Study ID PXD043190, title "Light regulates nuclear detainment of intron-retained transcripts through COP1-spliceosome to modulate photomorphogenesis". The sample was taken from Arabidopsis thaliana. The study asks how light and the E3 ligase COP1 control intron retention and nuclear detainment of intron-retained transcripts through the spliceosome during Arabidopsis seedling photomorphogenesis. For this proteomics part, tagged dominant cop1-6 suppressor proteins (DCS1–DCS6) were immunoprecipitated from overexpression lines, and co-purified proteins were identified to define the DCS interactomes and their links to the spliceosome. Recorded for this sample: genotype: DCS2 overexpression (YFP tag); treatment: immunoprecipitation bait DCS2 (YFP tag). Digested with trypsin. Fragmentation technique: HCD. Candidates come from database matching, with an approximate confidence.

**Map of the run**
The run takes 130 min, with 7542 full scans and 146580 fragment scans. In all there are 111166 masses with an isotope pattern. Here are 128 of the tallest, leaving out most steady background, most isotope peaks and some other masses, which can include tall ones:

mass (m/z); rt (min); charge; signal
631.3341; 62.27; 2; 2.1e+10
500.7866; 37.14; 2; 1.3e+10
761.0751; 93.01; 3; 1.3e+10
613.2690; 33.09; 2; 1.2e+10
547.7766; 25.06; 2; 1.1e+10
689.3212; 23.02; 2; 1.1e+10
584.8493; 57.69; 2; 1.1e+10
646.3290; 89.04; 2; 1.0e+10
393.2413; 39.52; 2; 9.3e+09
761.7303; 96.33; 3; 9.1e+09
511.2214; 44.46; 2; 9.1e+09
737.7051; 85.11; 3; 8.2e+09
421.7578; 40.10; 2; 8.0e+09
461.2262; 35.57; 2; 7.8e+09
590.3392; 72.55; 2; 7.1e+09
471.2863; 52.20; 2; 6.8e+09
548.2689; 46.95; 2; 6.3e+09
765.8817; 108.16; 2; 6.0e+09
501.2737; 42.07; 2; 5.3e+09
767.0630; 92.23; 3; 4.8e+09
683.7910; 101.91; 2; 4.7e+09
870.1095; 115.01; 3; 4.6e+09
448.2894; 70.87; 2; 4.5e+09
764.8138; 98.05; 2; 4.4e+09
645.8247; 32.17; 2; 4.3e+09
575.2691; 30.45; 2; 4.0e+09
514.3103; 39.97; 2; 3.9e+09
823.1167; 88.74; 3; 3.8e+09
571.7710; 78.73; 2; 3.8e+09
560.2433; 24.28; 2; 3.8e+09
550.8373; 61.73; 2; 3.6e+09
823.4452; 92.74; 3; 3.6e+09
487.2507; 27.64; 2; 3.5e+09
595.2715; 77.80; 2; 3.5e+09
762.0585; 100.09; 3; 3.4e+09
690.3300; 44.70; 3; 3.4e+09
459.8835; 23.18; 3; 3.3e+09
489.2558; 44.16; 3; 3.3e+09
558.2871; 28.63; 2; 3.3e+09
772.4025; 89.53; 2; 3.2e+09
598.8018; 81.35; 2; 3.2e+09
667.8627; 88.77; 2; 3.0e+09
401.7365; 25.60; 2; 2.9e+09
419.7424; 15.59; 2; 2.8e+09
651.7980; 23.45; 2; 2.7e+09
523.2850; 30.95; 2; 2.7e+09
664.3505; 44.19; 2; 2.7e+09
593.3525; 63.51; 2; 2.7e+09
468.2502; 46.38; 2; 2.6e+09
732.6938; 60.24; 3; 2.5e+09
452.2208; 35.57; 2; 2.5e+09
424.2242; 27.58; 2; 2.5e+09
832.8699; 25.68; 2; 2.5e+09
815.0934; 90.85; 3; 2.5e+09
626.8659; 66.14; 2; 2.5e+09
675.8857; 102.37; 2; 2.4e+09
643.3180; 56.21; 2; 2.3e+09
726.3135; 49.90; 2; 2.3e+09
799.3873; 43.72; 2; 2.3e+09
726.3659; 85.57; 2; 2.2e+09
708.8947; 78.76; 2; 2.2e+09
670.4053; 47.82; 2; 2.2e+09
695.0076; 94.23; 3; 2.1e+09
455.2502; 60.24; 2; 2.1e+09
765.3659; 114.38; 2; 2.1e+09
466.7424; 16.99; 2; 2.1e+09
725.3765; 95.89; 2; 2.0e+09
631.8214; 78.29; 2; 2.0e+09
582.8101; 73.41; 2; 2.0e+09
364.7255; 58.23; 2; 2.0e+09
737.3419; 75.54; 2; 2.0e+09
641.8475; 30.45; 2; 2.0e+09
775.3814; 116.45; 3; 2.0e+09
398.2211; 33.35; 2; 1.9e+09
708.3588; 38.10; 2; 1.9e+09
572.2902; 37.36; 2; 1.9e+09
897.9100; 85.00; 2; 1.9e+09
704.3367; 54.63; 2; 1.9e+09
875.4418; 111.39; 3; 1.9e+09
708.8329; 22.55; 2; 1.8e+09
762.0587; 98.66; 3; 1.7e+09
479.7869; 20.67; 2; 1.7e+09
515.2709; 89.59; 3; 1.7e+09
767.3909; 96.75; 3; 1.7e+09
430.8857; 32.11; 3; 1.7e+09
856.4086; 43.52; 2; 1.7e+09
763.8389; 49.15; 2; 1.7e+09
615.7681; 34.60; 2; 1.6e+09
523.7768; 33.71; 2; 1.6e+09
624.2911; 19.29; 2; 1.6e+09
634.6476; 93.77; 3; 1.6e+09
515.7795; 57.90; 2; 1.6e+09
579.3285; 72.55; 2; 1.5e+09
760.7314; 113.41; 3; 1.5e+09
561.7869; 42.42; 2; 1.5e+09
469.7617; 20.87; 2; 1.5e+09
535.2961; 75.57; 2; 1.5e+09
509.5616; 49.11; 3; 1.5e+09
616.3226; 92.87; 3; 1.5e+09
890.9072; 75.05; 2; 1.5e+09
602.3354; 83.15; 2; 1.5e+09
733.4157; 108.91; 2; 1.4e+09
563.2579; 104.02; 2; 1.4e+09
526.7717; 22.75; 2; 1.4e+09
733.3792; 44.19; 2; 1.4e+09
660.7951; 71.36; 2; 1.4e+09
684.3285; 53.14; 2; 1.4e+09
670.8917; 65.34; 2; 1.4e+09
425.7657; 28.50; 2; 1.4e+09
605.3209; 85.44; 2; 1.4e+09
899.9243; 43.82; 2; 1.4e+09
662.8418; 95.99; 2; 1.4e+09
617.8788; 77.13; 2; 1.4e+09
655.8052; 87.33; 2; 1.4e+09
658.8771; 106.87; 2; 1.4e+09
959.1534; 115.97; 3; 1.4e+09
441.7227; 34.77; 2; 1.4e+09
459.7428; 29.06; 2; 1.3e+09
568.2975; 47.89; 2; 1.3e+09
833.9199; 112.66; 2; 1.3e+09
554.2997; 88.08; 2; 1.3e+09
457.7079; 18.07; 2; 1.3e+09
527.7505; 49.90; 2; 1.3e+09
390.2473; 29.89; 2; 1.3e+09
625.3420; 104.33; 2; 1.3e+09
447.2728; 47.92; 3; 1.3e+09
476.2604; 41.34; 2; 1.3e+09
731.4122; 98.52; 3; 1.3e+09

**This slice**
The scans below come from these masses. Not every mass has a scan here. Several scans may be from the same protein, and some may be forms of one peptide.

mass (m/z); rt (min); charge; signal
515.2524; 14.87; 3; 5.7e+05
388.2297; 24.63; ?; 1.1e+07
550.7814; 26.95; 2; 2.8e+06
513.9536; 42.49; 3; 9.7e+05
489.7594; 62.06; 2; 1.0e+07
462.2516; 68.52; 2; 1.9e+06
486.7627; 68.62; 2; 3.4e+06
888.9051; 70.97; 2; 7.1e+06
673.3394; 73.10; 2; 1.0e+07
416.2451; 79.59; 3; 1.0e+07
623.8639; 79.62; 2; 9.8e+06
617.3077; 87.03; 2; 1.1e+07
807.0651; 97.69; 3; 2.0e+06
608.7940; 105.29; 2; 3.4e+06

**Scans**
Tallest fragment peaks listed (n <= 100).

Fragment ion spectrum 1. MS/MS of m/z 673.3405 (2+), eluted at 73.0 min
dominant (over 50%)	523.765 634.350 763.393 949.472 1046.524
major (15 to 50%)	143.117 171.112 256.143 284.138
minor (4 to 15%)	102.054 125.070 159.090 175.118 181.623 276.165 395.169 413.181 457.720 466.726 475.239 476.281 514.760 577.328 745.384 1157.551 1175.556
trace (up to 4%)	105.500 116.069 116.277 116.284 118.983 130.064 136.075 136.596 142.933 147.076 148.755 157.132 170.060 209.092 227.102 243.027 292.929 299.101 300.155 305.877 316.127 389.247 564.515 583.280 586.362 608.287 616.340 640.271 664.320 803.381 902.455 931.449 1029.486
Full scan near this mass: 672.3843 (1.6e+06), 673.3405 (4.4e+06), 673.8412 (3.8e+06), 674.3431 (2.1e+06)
Putative peptide: GLEPWEGTSLTR (99%)
Source protein: Hyperosmolality-gated Ca2+ permeable channel 3.1 (OSCA3.1, Q9C8G5)
Ion assignments: 102.05 is immonium E | 143.12 is a(2) | 159.09 is immonium W | 171.11 is b(2) | 175.12 is y(1) | 209.09 is internal EP-H2O | 227.10 is internal EP | 256.14 is internal PW-CO | 276.17 is y(2) | 284.14 is internal PW | 300.16 is b(3) | 316.13 is internal WE | 389.25 is y(3) | 395.17 is internal EPW-H2O | 413.18 is internal EPW | 466.73 is y(8)-NH3²⁺ | 475.24 is y(8)²⁺ | 476.28 is y(4) | 514.76 is y(9)-H2O²⁺ | 523.77 is y(9)²⁺ | 577.33 is y(5) | 583.28 is b(5) | 616.34 is y(6)-H2O | 634.35 is y(6) | 745.38 is y(7)-H2O | 763.39 is y(7) | 931.45 is y(8)-H2O | 949.47 is y(8) | 1029.49 is y(9)-NH3 | 1046.52 is y(9) | 1157.55 is y(10)-H2O | 1175.56 is y(10)

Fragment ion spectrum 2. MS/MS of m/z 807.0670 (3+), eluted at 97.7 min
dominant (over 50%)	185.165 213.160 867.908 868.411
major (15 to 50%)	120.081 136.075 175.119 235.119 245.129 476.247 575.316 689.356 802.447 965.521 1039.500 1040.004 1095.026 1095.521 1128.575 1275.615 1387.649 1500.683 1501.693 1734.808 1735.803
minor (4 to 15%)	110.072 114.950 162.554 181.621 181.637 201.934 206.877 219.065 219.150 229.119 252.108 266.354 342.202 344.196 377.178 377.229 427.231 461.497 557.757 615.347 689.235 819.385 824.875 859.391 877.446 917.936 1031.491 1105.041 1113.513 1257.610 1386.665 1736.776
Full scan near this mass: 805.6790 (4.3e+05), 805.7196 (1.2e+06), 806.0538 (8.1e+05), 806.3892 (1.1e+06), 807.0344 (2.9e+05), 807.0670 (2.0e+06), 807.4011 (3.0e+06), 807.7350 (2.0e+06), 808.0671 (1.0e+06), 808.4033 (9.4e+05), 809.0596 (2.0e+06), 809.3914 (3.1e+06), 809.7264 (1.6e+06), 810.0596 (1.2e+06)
Putative peptide: IVEPFVPHNEEYYLNVVSDR (99%)
Source protein: ATP-citrate synthase alpha chain protein 1 (ACLA-1, Q9SGY2)
Ion assignments: 110.07 is immonium H | 120.08 is immonium F | 136.08 is immonium Y | 175.12 is y(1) | 185.17 is a(2) | 213.16 is b(2) | 229.12 is internal VE | 235.12 is internal PH | 245.13 is internal PF | 252.11 is internal HN | 342.20 is b(3) | 344.20 is internal PFV | 377.18 is y(3) | 476.25 is y(4) | 575.32 is y(5) | 689.36 is y(6) | 802.45 is y(7) | 819.39 is y(13)²⁺ | 859.39 is y(14)-NH3²⁺ | 867.91 is y(14)²⁺ | 868.41 is y(14)²⁺+i | 1039.50 is y(17)²⁺ | 1040.00 is y(17)²⁺+i | 1095.03 is y(18)-H2O²⁺ | 1095.52 is y(18)-NH3²⁺ | 1128.58 is y(9) | 1257.61 is y(10) | 1386.67 is y(11) | 1500.68 is y(12) | 1501.69 is y(12)+i | 1734.81 is y(14) | 1735.80 is y(14)+i

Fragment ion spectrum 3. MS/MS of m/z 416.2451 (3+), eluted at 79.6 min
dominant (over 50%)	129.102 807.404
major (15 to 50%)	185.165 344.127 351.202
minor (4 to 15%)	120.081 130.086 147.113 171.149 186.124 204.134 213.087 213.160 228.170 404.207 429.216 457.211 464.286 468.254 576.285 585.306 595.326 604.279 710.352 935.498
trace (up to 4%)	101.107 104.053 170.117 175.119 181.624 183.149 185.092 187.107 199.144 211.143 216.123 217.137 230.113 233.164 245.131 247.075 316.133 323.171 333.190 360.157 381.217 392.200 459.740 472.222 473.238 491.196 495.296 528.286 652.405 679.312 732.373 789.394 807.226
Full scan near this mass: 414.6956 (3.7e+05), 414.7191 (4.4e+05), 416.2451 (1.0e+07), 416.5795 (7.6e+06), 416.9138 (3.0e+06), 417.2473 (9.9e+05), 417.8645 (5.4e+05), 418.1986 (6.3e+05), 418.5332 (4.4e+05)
Putative peptide: LVVKPDMLFGK (99%)
Source protein: ATP-citrate synthase alpha chain protein 1 (ACLA-1, Q9SGY2) (or a close relative)
Ion assignments: 101.11 is immonium K | 104.05 is immonium M | 120.08 is immonium F | 129.10 is y(1)-H2O | 130.09 is y(1)-NH3 | 147.11 is y(1) | 171.15 is internal VV-CO | 185.09 is internal PD-CO | 185.17 is a(2) | 186.12 is y(2)-H2O | 187.11 is y(2)-NH3 | 199.14 is internal VV | 204.13 is y(2) | 213.09 is internal PD | 213.16 is b(2) | 217.14 is internal ML-CO | 228.17 is internal VK | 245.13 is internal ML | 247.08 is internal DM | 333.19 is y(3)-H2O | 344.13 is internal PDM | 351.20 is y(3) | 360.16 is internal DML | 392.20 is internal MLF | 404.21 is y(7)²⁺ | 457.21 is internal PDML | 459.74 is y(8)-NH3²⁺ | 464.29 is y(4) | 468.25 is y(8)²⁺ | 472.22 is internal KPDM | 595.33 is y(5) | 604.28 is internal PDMLF | 652.41 is b(6) | 710.35 is y(6) | 789.39 is y(7)-H2O | 807.40 is y(7) | 935.50 is y(8)

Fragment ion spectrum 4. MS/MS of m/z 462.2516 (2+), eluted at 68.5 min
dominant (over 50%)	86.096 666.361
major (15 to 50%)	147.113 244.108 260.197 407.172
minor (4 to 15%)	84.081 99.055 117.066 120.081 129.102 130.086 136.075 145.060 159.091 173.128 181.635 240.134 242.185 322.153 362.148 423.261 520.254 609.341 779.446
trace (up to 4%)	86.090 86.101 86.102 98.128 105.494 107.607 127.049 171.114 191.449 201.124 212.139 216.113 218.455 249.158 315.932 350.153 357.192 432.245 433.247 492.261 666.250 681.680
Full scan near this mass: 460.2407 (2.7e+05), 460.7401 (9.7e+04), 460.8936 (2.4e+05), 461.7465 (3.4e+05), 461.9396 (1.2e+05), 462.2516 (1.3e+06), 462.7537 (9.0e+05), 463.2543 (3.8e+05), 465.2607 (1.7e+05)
Putative peptide: GSIGWYLK (99%)
Source protein: Uncharacterized protein At2g27730, mitochondrial (At2g27730, Q9ZUX4)
Ion assignments: 84.08 is immonium K-NH3 | 86.10 is immonium L/I | 117.07 is a(2) | 127.05 is b(2)-H2O | 129.10 is y(1)-H2O | 130.09 is y(1)-NH3 | 136.08 is immonium Y | 145.06 is b(2) | 147.11 is y(1) | 159.09 is immonium W | 171.11 is internal IG | 173.13 is internal SI-CO | 201.12 is internal SI | 216.11 is internal GW-CO | 240.13 is b(3)-H2O | 242.19 is y(2)-H2O | 244.11 is internal GW | 260.20 is y(2) | 357.19 is internal IGW | 407.17 is internal GWY | 423.26 is y(3) | 520.25 is internal IGWY | 609.34 is y(4) | 666.36 is y(5) | 779.45 is y(6)

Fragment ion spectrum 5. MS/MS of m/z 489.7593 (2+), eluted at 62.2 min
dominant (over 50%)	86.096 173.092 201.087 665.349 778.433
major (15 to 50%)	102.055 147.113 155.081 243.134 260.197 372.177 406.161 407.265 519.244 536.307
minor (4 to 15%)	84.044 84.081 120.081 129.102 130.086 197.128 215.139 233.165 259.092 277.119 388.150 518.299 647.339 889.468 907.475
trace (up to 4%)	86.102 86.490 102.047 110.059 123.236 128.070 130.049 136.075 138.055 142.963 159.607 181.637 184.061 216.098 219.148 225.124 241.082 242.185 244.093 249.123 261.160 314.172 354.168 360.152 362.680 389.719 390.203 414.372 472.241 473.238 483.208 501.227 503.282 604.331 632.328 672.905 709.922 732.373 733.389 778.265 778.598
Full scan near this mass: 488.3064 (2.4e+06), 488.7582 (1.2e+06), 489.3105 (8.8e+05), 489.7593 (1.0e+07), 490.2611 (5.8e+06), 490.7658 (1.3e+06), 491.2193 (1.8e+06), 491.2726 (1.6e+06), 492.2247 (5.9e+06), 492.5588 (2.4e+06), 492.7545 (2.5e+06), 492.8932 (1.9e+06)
Putative peptide: AEIEEFIK (99%)
Source protein: ATP-citrate synthase alpha chain protein 1 (ACLA-1, Q9SGY2)
Ion assignments: 84.04 is immonium E-H2O | 84.08 is immonium K-NH3 | 86.10 is immonium L/I | 102.06 is immonium E | 120.08 is immonium F | 129.10 is y(1)-H2O | 130.09 is y(1)-NH3 | 147.11 is y(1) | 173.09 is a(2) | 201.09 is b(2) | 215.14 is internal EI-CO | 225.12 is internal EI-H2O | 233.17 is internal FI-CO | 241.08 is internal EE-H2O | 242.19 is y(2)-H2O | 243.13 is internal EI | 249.12 is internal EF-CO | 259.09 is internal EE | 260.20 is y(2) | 261.16 is internal FI | 277.12 is internal EF | 314.17 is b(3) | 354.17 is internal EIE-H2O | 372.18 is internal EIE | 388.15 is internal EEF-H2O | 389.72 is y(6)²⁺ | 390.20 is internal EFI | 406.16 is internal EEF | 407.27 is y(3) | 518.30 is y(4)-H2O | 519.24 is internal IEEF | 536.31 is y(4) | 647.34 is y(5)-H2O | 665.35 is y(5) | 778.43 is y(6) | 889.47 is y(7)-H2O | 907.48 is y(7)

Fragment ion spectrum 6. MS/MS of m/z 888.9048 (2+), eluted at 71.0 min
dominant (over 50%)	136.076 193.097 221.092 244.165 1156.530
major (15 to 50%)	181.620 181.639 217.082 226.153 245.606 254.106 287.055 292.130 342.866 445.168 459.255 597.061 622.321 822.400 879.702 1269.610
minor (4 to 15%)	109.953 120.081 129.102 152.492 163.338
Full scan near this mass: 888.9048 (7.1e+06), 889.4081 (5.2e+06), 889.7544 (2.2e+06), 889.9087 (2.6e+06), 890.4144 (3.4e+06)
Putative peptide: GYASELGNYAEYSGAPK (99%)
Source protein: ATP-citrate synthase alpha chain protein 1 (ACLA-1, Q9SGY2) (or a close relative)
Ion assignments: 129.10 is y(1)-H2O | 136.08 is immonium Y | 193.10 is a(2) | 217.08 is internal SE | 221.09 is b(2) | 226.15 is y(2)-H2O | 244.17 is y(2) | 292.13 is b(3) | 459.26 is y(5) | 622.32 is y(6) | 822.40 is y(8) | 1156.53 is y(11) | 1269.61 is y(12)

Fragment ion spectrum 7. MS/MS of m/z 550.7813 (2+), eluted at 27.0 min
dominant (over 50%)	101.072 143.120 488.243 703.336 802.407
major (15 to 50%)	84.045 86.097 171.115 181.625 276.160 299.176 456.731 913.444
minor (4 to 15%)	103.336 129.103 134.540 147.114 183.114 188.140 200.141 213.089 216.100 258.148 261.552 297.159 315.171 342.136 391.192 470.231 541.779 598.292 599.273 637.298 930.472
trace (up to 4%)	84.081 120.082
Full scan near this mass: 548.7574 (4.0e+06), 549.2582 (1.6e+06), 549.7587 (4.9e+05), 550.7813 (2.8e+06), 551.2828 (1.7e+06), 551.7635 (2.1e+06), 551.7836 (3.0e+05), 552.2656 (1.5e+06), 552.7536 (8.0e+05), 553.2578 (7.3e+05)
Putative peptide: GLQVSQPDEK (99%)
Source protein: Calmodulin-binding transcription activator 5 (CAMTA5, O23463)
Ion assignments: 84.05 is immonium E-H2O | 84.08 is immonium K-NH3 | 86.10 is immonium L/I | 101.07 is immonium Q | 129.10 is y(1)-H2O | 143.12 is a(2) | 147.11 is y(1) | 171.12 is b(2) | 213.09 is internal PD | 216.10 is internal SQ | 258.15 is y(2)-H2O | 276.16 is y(2) | 297.16 is internal QVS-H2O | 299.18 is b(3) | 315.17 is internal QVS | 342.14 is internal PDE | 391.19 is y(3) | 456.73 is y(8)-H2O²⁺ | 470.23 is y(4)-H2O | 488.24 is y(4) | 598.29 is y(5)-H2O | 599.27 is y(5)-NH3 | 703.34 is y(6) | 802.41 is y(7) | 913.44 is y(8)-NH3 | 930.47 is y(8)

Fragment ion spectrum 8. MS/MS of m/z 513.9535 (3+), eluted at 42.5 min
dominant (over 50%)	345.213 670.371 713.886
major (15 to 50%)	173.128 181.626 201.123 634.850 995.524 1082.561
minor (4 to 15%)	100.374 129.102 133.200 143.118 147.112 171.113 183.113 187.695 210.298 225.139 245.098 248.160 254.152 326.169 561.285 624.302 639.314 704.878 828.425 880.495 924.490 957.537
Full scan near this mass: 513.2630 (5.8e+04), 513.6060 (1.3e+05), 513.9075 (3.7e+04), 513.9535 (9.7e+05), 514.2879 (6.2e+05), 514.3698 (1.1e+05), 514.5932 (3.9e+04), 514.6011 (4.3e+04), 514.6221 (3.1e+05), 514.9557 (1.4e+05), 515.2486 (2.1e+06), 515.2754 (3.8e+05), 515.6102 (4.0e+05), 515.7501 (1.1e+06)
Putative peptide: LSAGARPNLVTDPTK (99%)
Source protein: Calmodulin-binding transcription activator 5 (CAMTA5, O23463)
Ion assignments: 129.10 is y(1)-H2O | 147.11 is y(1) | 173.13 is a(2) | 183.11 is b(2)-H2O | 201.12 is b(2) | 248.16 is y(2) | 254.15 is b(3)-H2O | 345.21 is y(3) | 561.29 is y(5) | 634.85 is y(12)²⁺ | 670.37 is y(13)²⁺ | 704.88 is y(14)-H2O²⁺ | 713.89 is y(14)²⁺ | 880.50 is b(9)

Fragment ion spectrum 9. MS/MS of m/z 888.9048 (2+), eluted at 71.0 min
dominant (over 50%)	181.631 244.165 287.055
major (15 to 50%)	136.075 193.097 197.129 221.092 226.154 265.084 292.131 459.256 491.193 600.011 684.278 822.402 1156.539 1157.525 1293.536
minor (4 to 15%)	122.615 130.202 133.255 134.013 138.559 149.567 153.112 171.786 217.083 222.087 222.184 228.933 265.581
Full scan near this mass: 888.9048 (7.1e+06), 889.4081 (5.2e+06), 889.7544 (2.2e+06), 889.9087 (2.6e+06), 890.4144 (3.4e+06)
The same precursor as scan 6 and at about the same time. The peaks in common include that scan's b(2), b(3), y(2), y(5), y(8) and y(11).
Putative peptide: GYASELGNYAEYSGAPK (90%)
Source protein: ATP-citrate synthase alpha chain protein 1 (ACLA-1, Q9SGY2) (or a close relative)
Ion assignments: 136.08 is immonium Y | 193.10 is a(2) | 221.09 is b(2) | 226.15 is y(2)-H2O | 244.17 is y(2) | 292.13 is b(3) | 459.26 is y(5) | 822.40 is y(8) | 1156.54 is y(11)

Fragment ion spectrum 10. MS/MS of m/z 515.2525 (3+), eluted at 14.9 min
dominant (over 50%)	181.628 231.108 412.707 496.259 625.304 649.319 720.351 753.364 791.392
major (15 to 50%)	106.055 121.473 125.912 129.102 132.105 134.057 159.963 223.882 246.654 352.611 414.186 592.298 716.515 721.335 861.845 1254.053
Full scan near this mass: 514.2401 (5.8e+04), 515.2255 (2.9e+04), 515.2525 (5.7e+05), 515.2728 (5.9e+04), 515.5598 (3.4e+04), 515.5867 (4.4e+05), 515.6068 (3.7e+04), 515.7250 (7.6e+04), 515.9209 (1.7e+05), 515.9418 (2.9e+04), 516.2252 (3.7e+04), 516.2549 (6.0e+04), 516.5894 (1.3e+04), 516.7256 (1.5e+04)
Putative peptide: RQGPGEQAAGSASEAK (90%)
Source protein: Uncharacterized protein At2g27730, mitochondrial (At2g27730, Q9ZUX4)
Ion assignments: 129.10 is y(1)-H2O | 412.71 is b(8)²⁺ | 496.26 is b(5) | 592.30 is y(6) | 625.30 is b(6) | 649.32 is y(7) | 720.35 is y(8) | 753.36 is b(7) | 791.39 is y(9)

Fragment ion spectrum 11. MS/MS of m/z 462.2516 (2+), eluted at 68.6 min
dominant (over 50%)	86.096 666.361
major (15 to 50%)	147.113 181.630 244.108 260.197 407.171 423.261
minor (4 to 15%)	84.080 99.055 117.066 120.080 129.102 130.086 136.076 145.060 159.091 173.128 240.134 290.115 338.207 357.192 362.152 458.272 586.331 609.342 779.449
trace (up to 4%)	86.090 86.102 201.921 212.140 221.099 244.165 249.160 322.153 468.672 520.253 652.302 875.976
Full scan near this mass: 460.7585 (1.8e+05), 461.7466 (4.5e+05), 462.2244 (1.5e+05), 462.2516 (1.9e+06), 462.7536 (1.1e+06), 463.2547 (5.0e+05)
The same precursor as scan 4 and at about the same time. Recurring here: scan 4's b(2), y(1), y(2), y(3), y(4), y(5) and y(6).
Putative peptide: GSIGWYLK (99%)
Source protein: Uncharacterized protein At2g27730, mitochondrial (At2g27730, Q9ZUX4)
Ion assignments: 84.08 is immonium K-NH3 | 86.10 is immonium L/I | 117.07 is a(2) | 129.10 is y(1)-H2O | 130.09 is y(1)-NH3 | 136.08 is immonium Y | 145.06 is b(2) | 147.11 is y(1) | 159.09 is immonium W | 240.13 is b(3)-H2O | 244.11 is internal GW | 260.20 is y(2) | 357.19 is internal IGW | 407.17 is internal GWY | 423.26 is y(3) | 520.25 is internal IGWY | 609.34 is y(4) | 666.36 is y(5) | 779.45 is y(6)

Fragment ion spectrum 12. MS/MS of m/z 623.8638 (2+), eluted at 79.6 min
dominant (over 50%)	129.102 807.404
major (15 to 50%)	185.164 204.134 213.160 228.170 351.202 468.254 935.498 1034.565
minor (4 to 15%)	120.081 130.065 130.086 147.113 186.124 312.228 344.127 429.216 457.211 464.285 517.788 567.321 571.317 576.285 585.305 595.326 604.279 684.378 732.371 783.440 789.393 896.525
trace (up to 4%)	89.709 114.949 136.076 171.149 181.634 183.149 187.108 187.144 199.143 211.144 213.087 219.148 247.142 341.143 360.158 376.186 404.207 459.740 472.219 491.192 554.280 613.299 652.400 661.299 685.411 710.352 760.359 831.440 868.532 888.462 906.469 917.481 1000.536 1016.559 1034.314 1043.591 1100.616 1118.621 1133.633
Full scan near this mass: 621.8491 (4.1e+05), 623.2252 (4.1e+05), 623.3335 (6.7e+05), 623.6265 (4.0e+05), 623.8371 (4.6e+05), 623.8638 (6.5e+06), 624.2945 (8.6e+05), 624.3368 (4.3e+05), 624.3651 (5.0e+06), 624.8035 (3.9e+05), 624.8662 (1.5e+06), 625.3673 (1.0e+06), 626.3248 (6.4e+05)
The same neutral mass as scan 3, in a different charge state and at about the same time. Recurring here: scan 3's y(3), y(4), y(5), y(6), y(7), y(7)²⁺, y(8) and y(8)²⁺.
Putative peptide: LVVKPDMLFGK (99%)
Source protein: ATP-citrate synthase alpha chain protein 1 (ACLA-1, Q9SGY2) (or a close relative)
Ion assignments: 120.08 is immonium F | 129.10 is y(1)-H2O | 130.09 is y(1)-NH3 | 147.11 is y(1) | 171.15 is internal VV-CO | 185.16 is a(2) | 186.12 is y(2)-H2O | 187.11 is y(2)-NH3 | 199.14 is internal VV | 204.13 is y(2) | 213.09 is internal PD | 213.16 is b(2) | 228.17 is internal VK | 312.23 is b(3) | 344.13 is internal PDM | 351.20 is y(3) | 360.16 is internal DML | 404.21 is y(7)²⁺ | 457.21 is internal PDML | 459.74 is y(8)-NH3²⁺ | 464.29 is y(4) | 468.25 is y(8)²⁺ | 472.22 is internal KPDM | 517.79 is y(9)²⁺ | 567.32 is y(10)²⁺ | 595.33 is y(5) | 604.28 is internal PDMLF | 652.40 is b(6) | 661.30 is internal PDMLFG | 710.35 is y(6) | 783.44 is b(7) | 789.39 is y(7)-H2O | 807.40 is y(7) | 868.53 is a(8) | 896.53 is b(8) | 917.48 is y(8)-H2O | 935.50 is y(8) | 1016.56 is y(9)-H2O | 1034.57 is y(9) | 1043.59 is b(9) | 1100.62 is b(10) | 1133.63 is y(10)

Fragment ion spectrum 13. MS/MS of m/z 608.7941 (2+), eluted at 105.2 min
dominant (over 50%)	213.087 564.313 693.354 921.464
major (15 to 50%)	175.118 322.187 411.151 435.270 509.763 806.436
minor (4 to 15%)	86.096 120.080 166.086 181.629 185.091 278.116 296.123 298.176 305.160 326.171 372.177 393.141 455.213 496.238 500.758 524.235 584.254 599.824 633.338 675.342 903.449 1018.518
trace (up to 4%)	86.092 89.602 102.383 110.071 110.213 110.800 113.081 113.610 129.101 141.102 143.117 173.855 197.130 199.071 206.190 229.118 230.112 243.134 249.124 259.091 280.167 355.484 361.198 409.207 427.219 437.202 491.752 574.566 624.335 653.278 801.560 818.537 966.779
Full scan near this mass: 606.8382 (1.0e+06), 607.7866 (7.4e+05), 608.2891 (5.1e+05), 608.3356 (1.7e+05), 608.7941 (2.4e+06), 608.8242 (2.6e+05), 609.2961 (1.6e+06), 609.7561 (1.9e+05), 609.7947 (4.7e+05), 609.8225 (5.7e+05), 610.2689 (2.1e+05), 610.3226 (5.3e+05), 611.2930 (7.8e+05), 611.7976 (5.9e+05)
Putative peptide: [-17.0265]-QSPDLEEIFR (99%)
Source protein: Hyperosmolality-gated Ca2+ permeable channel 3.1 (OSCA3.1, Q9C8G5)
Ion assignments: 86.10 is immonium L/I | 120.08 is immonium F | 175.12 is y(1) | 185.09 is internal SP | 199.07 is b(2) | 213.09 is internal PD | 229.12 is internal DL | 243.13 is internal LE | 259.09 is internal EE | 278.12 is b(3)-H2O | 296.12 is b(3) | 305.16 is y(2)-NH3 | 322.19 is y(2) | 326.17 is internal PDL | 372.18 is internal LEE | 393.14 is b(4)-H2O | 411.15 is b(4) | 435.27 is y(3) | 455.21 is internal PDLE | 496.24 is a(5) | 500.76 is y(8)-H2O²⁺ | 509.76 is y(8)²⁺ | 524.24 is b(5) | 564.31 is y(4) | 584.25 is internal PDLEE | 653.28 is b(6) | 675.34 is y(5)-H2O | 693.35 is y(5) | 806.44 is y(6) | 903.45 is y(7)-H2O | 921.46 is y(7) | 1018.52 is y(8)

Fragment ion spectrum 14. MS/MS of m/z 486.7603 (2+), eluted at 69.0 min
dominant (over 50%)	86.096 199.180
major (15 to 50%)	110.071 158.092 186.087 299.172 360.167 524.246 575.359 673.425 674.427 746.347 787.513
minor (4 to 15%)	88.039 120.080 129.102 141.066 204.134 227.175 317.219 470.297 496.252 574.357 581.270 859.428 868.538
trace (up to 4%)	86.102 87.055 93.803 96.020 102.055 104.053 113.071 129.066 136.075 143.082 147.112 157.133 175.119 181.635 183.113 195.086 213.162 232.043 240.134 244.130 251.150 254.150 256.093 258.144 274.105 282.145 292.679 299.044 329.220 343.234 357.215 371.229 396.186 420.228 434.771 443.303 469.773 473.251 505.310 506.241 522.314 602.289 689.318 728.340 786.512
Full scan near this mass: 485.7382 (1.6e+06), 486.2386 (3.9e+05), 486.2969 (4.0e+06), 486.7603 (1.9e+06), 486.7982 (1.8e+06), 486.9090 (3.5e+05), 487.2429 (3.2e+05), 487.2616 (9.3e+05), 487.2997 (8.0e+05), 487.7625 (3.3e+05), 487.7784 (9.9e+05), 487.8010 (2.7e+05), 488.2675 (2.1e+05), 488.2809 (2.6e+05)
Putative peptide: LIGSEIHGF (99%)
Source protein: Calmodulin-binding transcription activator 5 (CAMTA5, O23463) (or a close relative)
Ion assignments: 86.10 is immonium L/I | 102.06 is immonium E | 110.07 is immonium H | 120.08 is immonium F | 195.09 is internal HG | 199.18 is a(2) | 227.18 is b(2) | 240.13 is internal IGS-H2O | 251.15 is internal IH | 256.09 is internal GSE-H2O | 258.14 is internal IGS | 274.11 is internal GSE | 343.23 is a(4) | 360.17 is y(3) | 371.23 is b(4) | 473.25 is y(4) | 602.29 is y(5) | 728.34 is y(7)-H2O | 746.35 is y(7) | 859.43 is y(8)

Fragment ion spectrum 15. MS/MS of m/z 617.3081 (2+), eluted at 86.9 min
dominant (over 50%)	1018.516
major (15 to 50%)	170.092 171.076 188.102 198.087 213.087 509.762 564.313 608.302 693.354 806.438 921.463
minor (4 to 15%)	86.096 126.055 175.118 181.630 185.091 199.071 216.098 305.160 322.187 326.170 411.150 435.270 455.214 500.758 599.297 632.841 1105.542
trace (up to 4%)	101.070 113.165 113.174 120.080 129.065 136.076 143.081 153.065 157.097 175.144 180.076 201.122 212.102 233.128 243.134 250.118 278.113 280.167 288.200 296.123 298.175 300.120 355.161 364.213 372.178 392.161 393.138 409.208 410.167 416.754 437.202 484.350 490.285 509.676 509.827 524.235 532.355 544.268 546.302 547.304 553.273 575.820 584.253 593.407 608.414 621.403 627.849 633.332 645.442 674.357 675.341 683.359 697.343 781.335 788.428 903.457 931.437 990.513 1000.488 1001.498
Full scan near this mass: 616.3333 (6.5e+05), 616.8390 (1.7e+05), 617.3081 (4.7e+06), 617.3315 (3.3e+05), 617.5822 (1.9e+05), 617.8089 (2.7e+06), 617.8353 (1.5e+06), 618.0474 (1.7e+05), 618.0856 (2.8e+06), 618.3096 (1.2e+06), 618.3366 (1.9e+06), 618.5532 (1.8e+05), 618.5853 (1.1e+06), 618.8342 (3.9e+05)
Against scan 13, this peptide measures about 17.03 Da heavier. Recurring here: that scan's y(2), y(3), y(4), y(5), y(6), y(7), y(8) and y(8)²⁺. Moved by the same mass: that scan's b(2) to 216.10.
Putative peptide: QSPDLEEIFR (99%)
Source protein: Hyperosmolality-gated Ca2+ permeable channel 3.1 (OSCA3.1, Q9C8G5)
Ion assignments: 86.10 is immonium L/I | 101.07 is a(1) | 120.08 is immonium F | 157.10 is internal SP-CO | 175.12 is y(1) | 185.09 is internal SP | 188.10 is a(2) | 198.09 is b(2)-H2O | 199.07 is b(2)-NH3 | 213.09 is internal PD | 216.10 is b(2) | 243.13 is internal LE | 296.12 is b(3)-NH3 | 300.12 is internal SPD | 305.16 is y(2)-NH3 | 322.19 is y(2) | 326.17 is internal PDL | 372.18 is internal LEE | 410.17 is b(4)-H2O | 411.15 is b(4)-NH3 | 435.27 is y(3) | 455.21 is internal PDLE | 500.76 is y(8)-H2O²⁺ | 509.76 is y(8)²⁺ | 524.24 is b(5)-NH3 | 544.27 is y(9)-H2O²⁺ | 546.30 is y(4)-H2O | 553.27 is y(9)²⁺ | 564.31 is y(4) | 584.25 is internal PDLEE | 608.30 is p-H2O²⁺ | 675.34 is y(5)-H2O | 693.35 is y(5) | 697.34 is internal PDLEEI | 781.34 is b(7)-H2O | 788.43 is y(6)-H2O | 806.44 is y(6) | 903.46 is y(7)-H2O | 921.46 is y(7) | 1001.50 is y(8)-NH3 | 1018.52 is y(8) | 1105.54 is y(9)

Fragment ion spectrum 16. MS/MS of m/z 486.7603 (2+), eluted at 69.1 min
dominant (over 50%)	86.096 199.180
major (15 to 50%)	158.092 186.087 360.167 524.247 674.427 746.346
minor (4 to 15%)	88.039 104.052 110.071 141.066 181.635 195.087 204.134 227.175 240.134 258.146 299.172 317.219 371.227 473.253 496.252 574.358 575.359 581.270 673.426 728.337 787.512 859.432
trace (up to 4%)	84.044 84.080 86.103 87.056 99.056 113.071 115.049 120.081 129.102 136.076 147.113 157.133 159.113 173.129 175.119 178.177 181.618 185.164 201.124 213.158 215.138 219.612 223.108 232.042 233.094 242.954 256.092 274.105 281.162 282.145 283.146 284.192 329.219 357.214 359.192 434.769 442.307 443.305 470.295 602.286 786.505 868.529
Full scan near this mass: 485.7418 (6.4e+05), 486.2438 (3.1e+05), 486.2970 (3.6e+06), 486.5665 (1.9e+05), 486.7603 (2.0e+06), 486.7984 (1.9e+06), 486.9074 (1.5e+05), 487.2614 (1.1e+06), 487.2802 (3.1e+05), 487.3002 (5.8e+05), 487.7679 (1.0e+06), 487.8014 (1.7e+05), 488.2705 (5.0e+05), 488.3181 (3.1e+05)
The same precursor as scan 14 and at about the same time. The peaks in common include scan 14's b(2), b(4), y(3), y(4), y(5), y(7) and y(8).
Putative peptide: LIGSEIHGF (99%)
Source protein: Calmodulin-binding transcription activator 5 (CAMTA5, O23463) (or a close relative)
Ion assignments: 84.04 is immonium E-H2O | 86.10 is immonium L/I | 110.07 is immonium H | 120.08 is immonium F | 195.09 is internal HG | 199.18 is a(2) | 223.11 is y(2) | 227.18 is b(2) | 240.13 is internal IGS-H2O | 256.09 is internal GSE-H2O | 258.15 is internal IGS | 274.11 is internal GSE | 284.19 is b(3) | 360.17 is y(3) | 371.23 is b(4) | 473.25 is y(4) | 602.29 is y(5) | 728.34 is y(7)-H2O | 746.35 is y(7) | 859.43 is y(8)

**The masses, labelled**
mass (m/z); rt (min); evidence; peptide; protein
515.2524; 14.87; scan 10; RQGPGEQAAGSASEAK; At2g27730
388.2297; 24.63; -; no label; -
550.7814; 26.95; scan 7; GLQVSQPDEK; CAMTA5
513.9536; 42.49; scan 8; LSAGARPNLVTDPTK; CAMTA5
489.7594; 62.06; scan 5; AEIEEFIK; ACLA-1
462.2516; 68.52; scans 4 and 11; GSIGWYLK; At2g27730
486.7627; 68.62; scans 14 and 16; LIGSEIHGF; CAMTA5 (or a close relative)
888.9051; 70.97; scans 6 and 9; GYASELGNYAEYSGAPK; ACLA-1 (or a close relative)
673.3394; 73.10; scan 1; GLEPWEGTSLTR; OSCA3.1
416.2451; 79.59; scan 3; LVVKPDMLFGK; ACLA-1 (or a close relative)
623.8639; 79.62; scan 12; LVVKPDMLFGK; ACLA-1 (or a close relative)
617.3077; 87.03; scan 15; QSPDLEEIFR; OSCA3.1
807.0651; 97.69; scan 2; IVEPFVPHNEEYYLNVVSDR; ACLA-1
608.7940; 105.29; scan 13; [-17.0265]-QSPDLEEIFR; OSCA3.1

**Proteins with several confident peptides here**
- Scans 1, 13 and 15: 2 peptides of Hyperosmolality-gated Ca2+ permeable channel 3.1 (OSCA3.1, Q9C8G5). These scans cover residues 45-56 and 682-691 of its 724 residues.
- Scans 2, 3, 5, 6, 9 and 12: 4 peptides of ATP-citrate synthase alpha chain protein 1 (ACLA-1, Q9SGY2). These scans cover residues 55-65, 106-125, 176-183 and 293-309 of its 423 residues. 2 of the peptides could also come from a close relative.
- Scans 4, 10 and 11: 2 peptides of Uncharacterized protein At2g27730, mitochondrial (At2g27730, Q9ZUX4). These scans cover residues 45-60 and 95-102 of its 113 residues.
- Scans 7, 8, 14 and 16: 3 peptides of Calmodulin-binding transcription activator 5 (CAMTA5, O23463). These scans cover residues 9-17, 632-646 and 845-854 of its 923 residues. 1 of the peptides could also come from a close relative.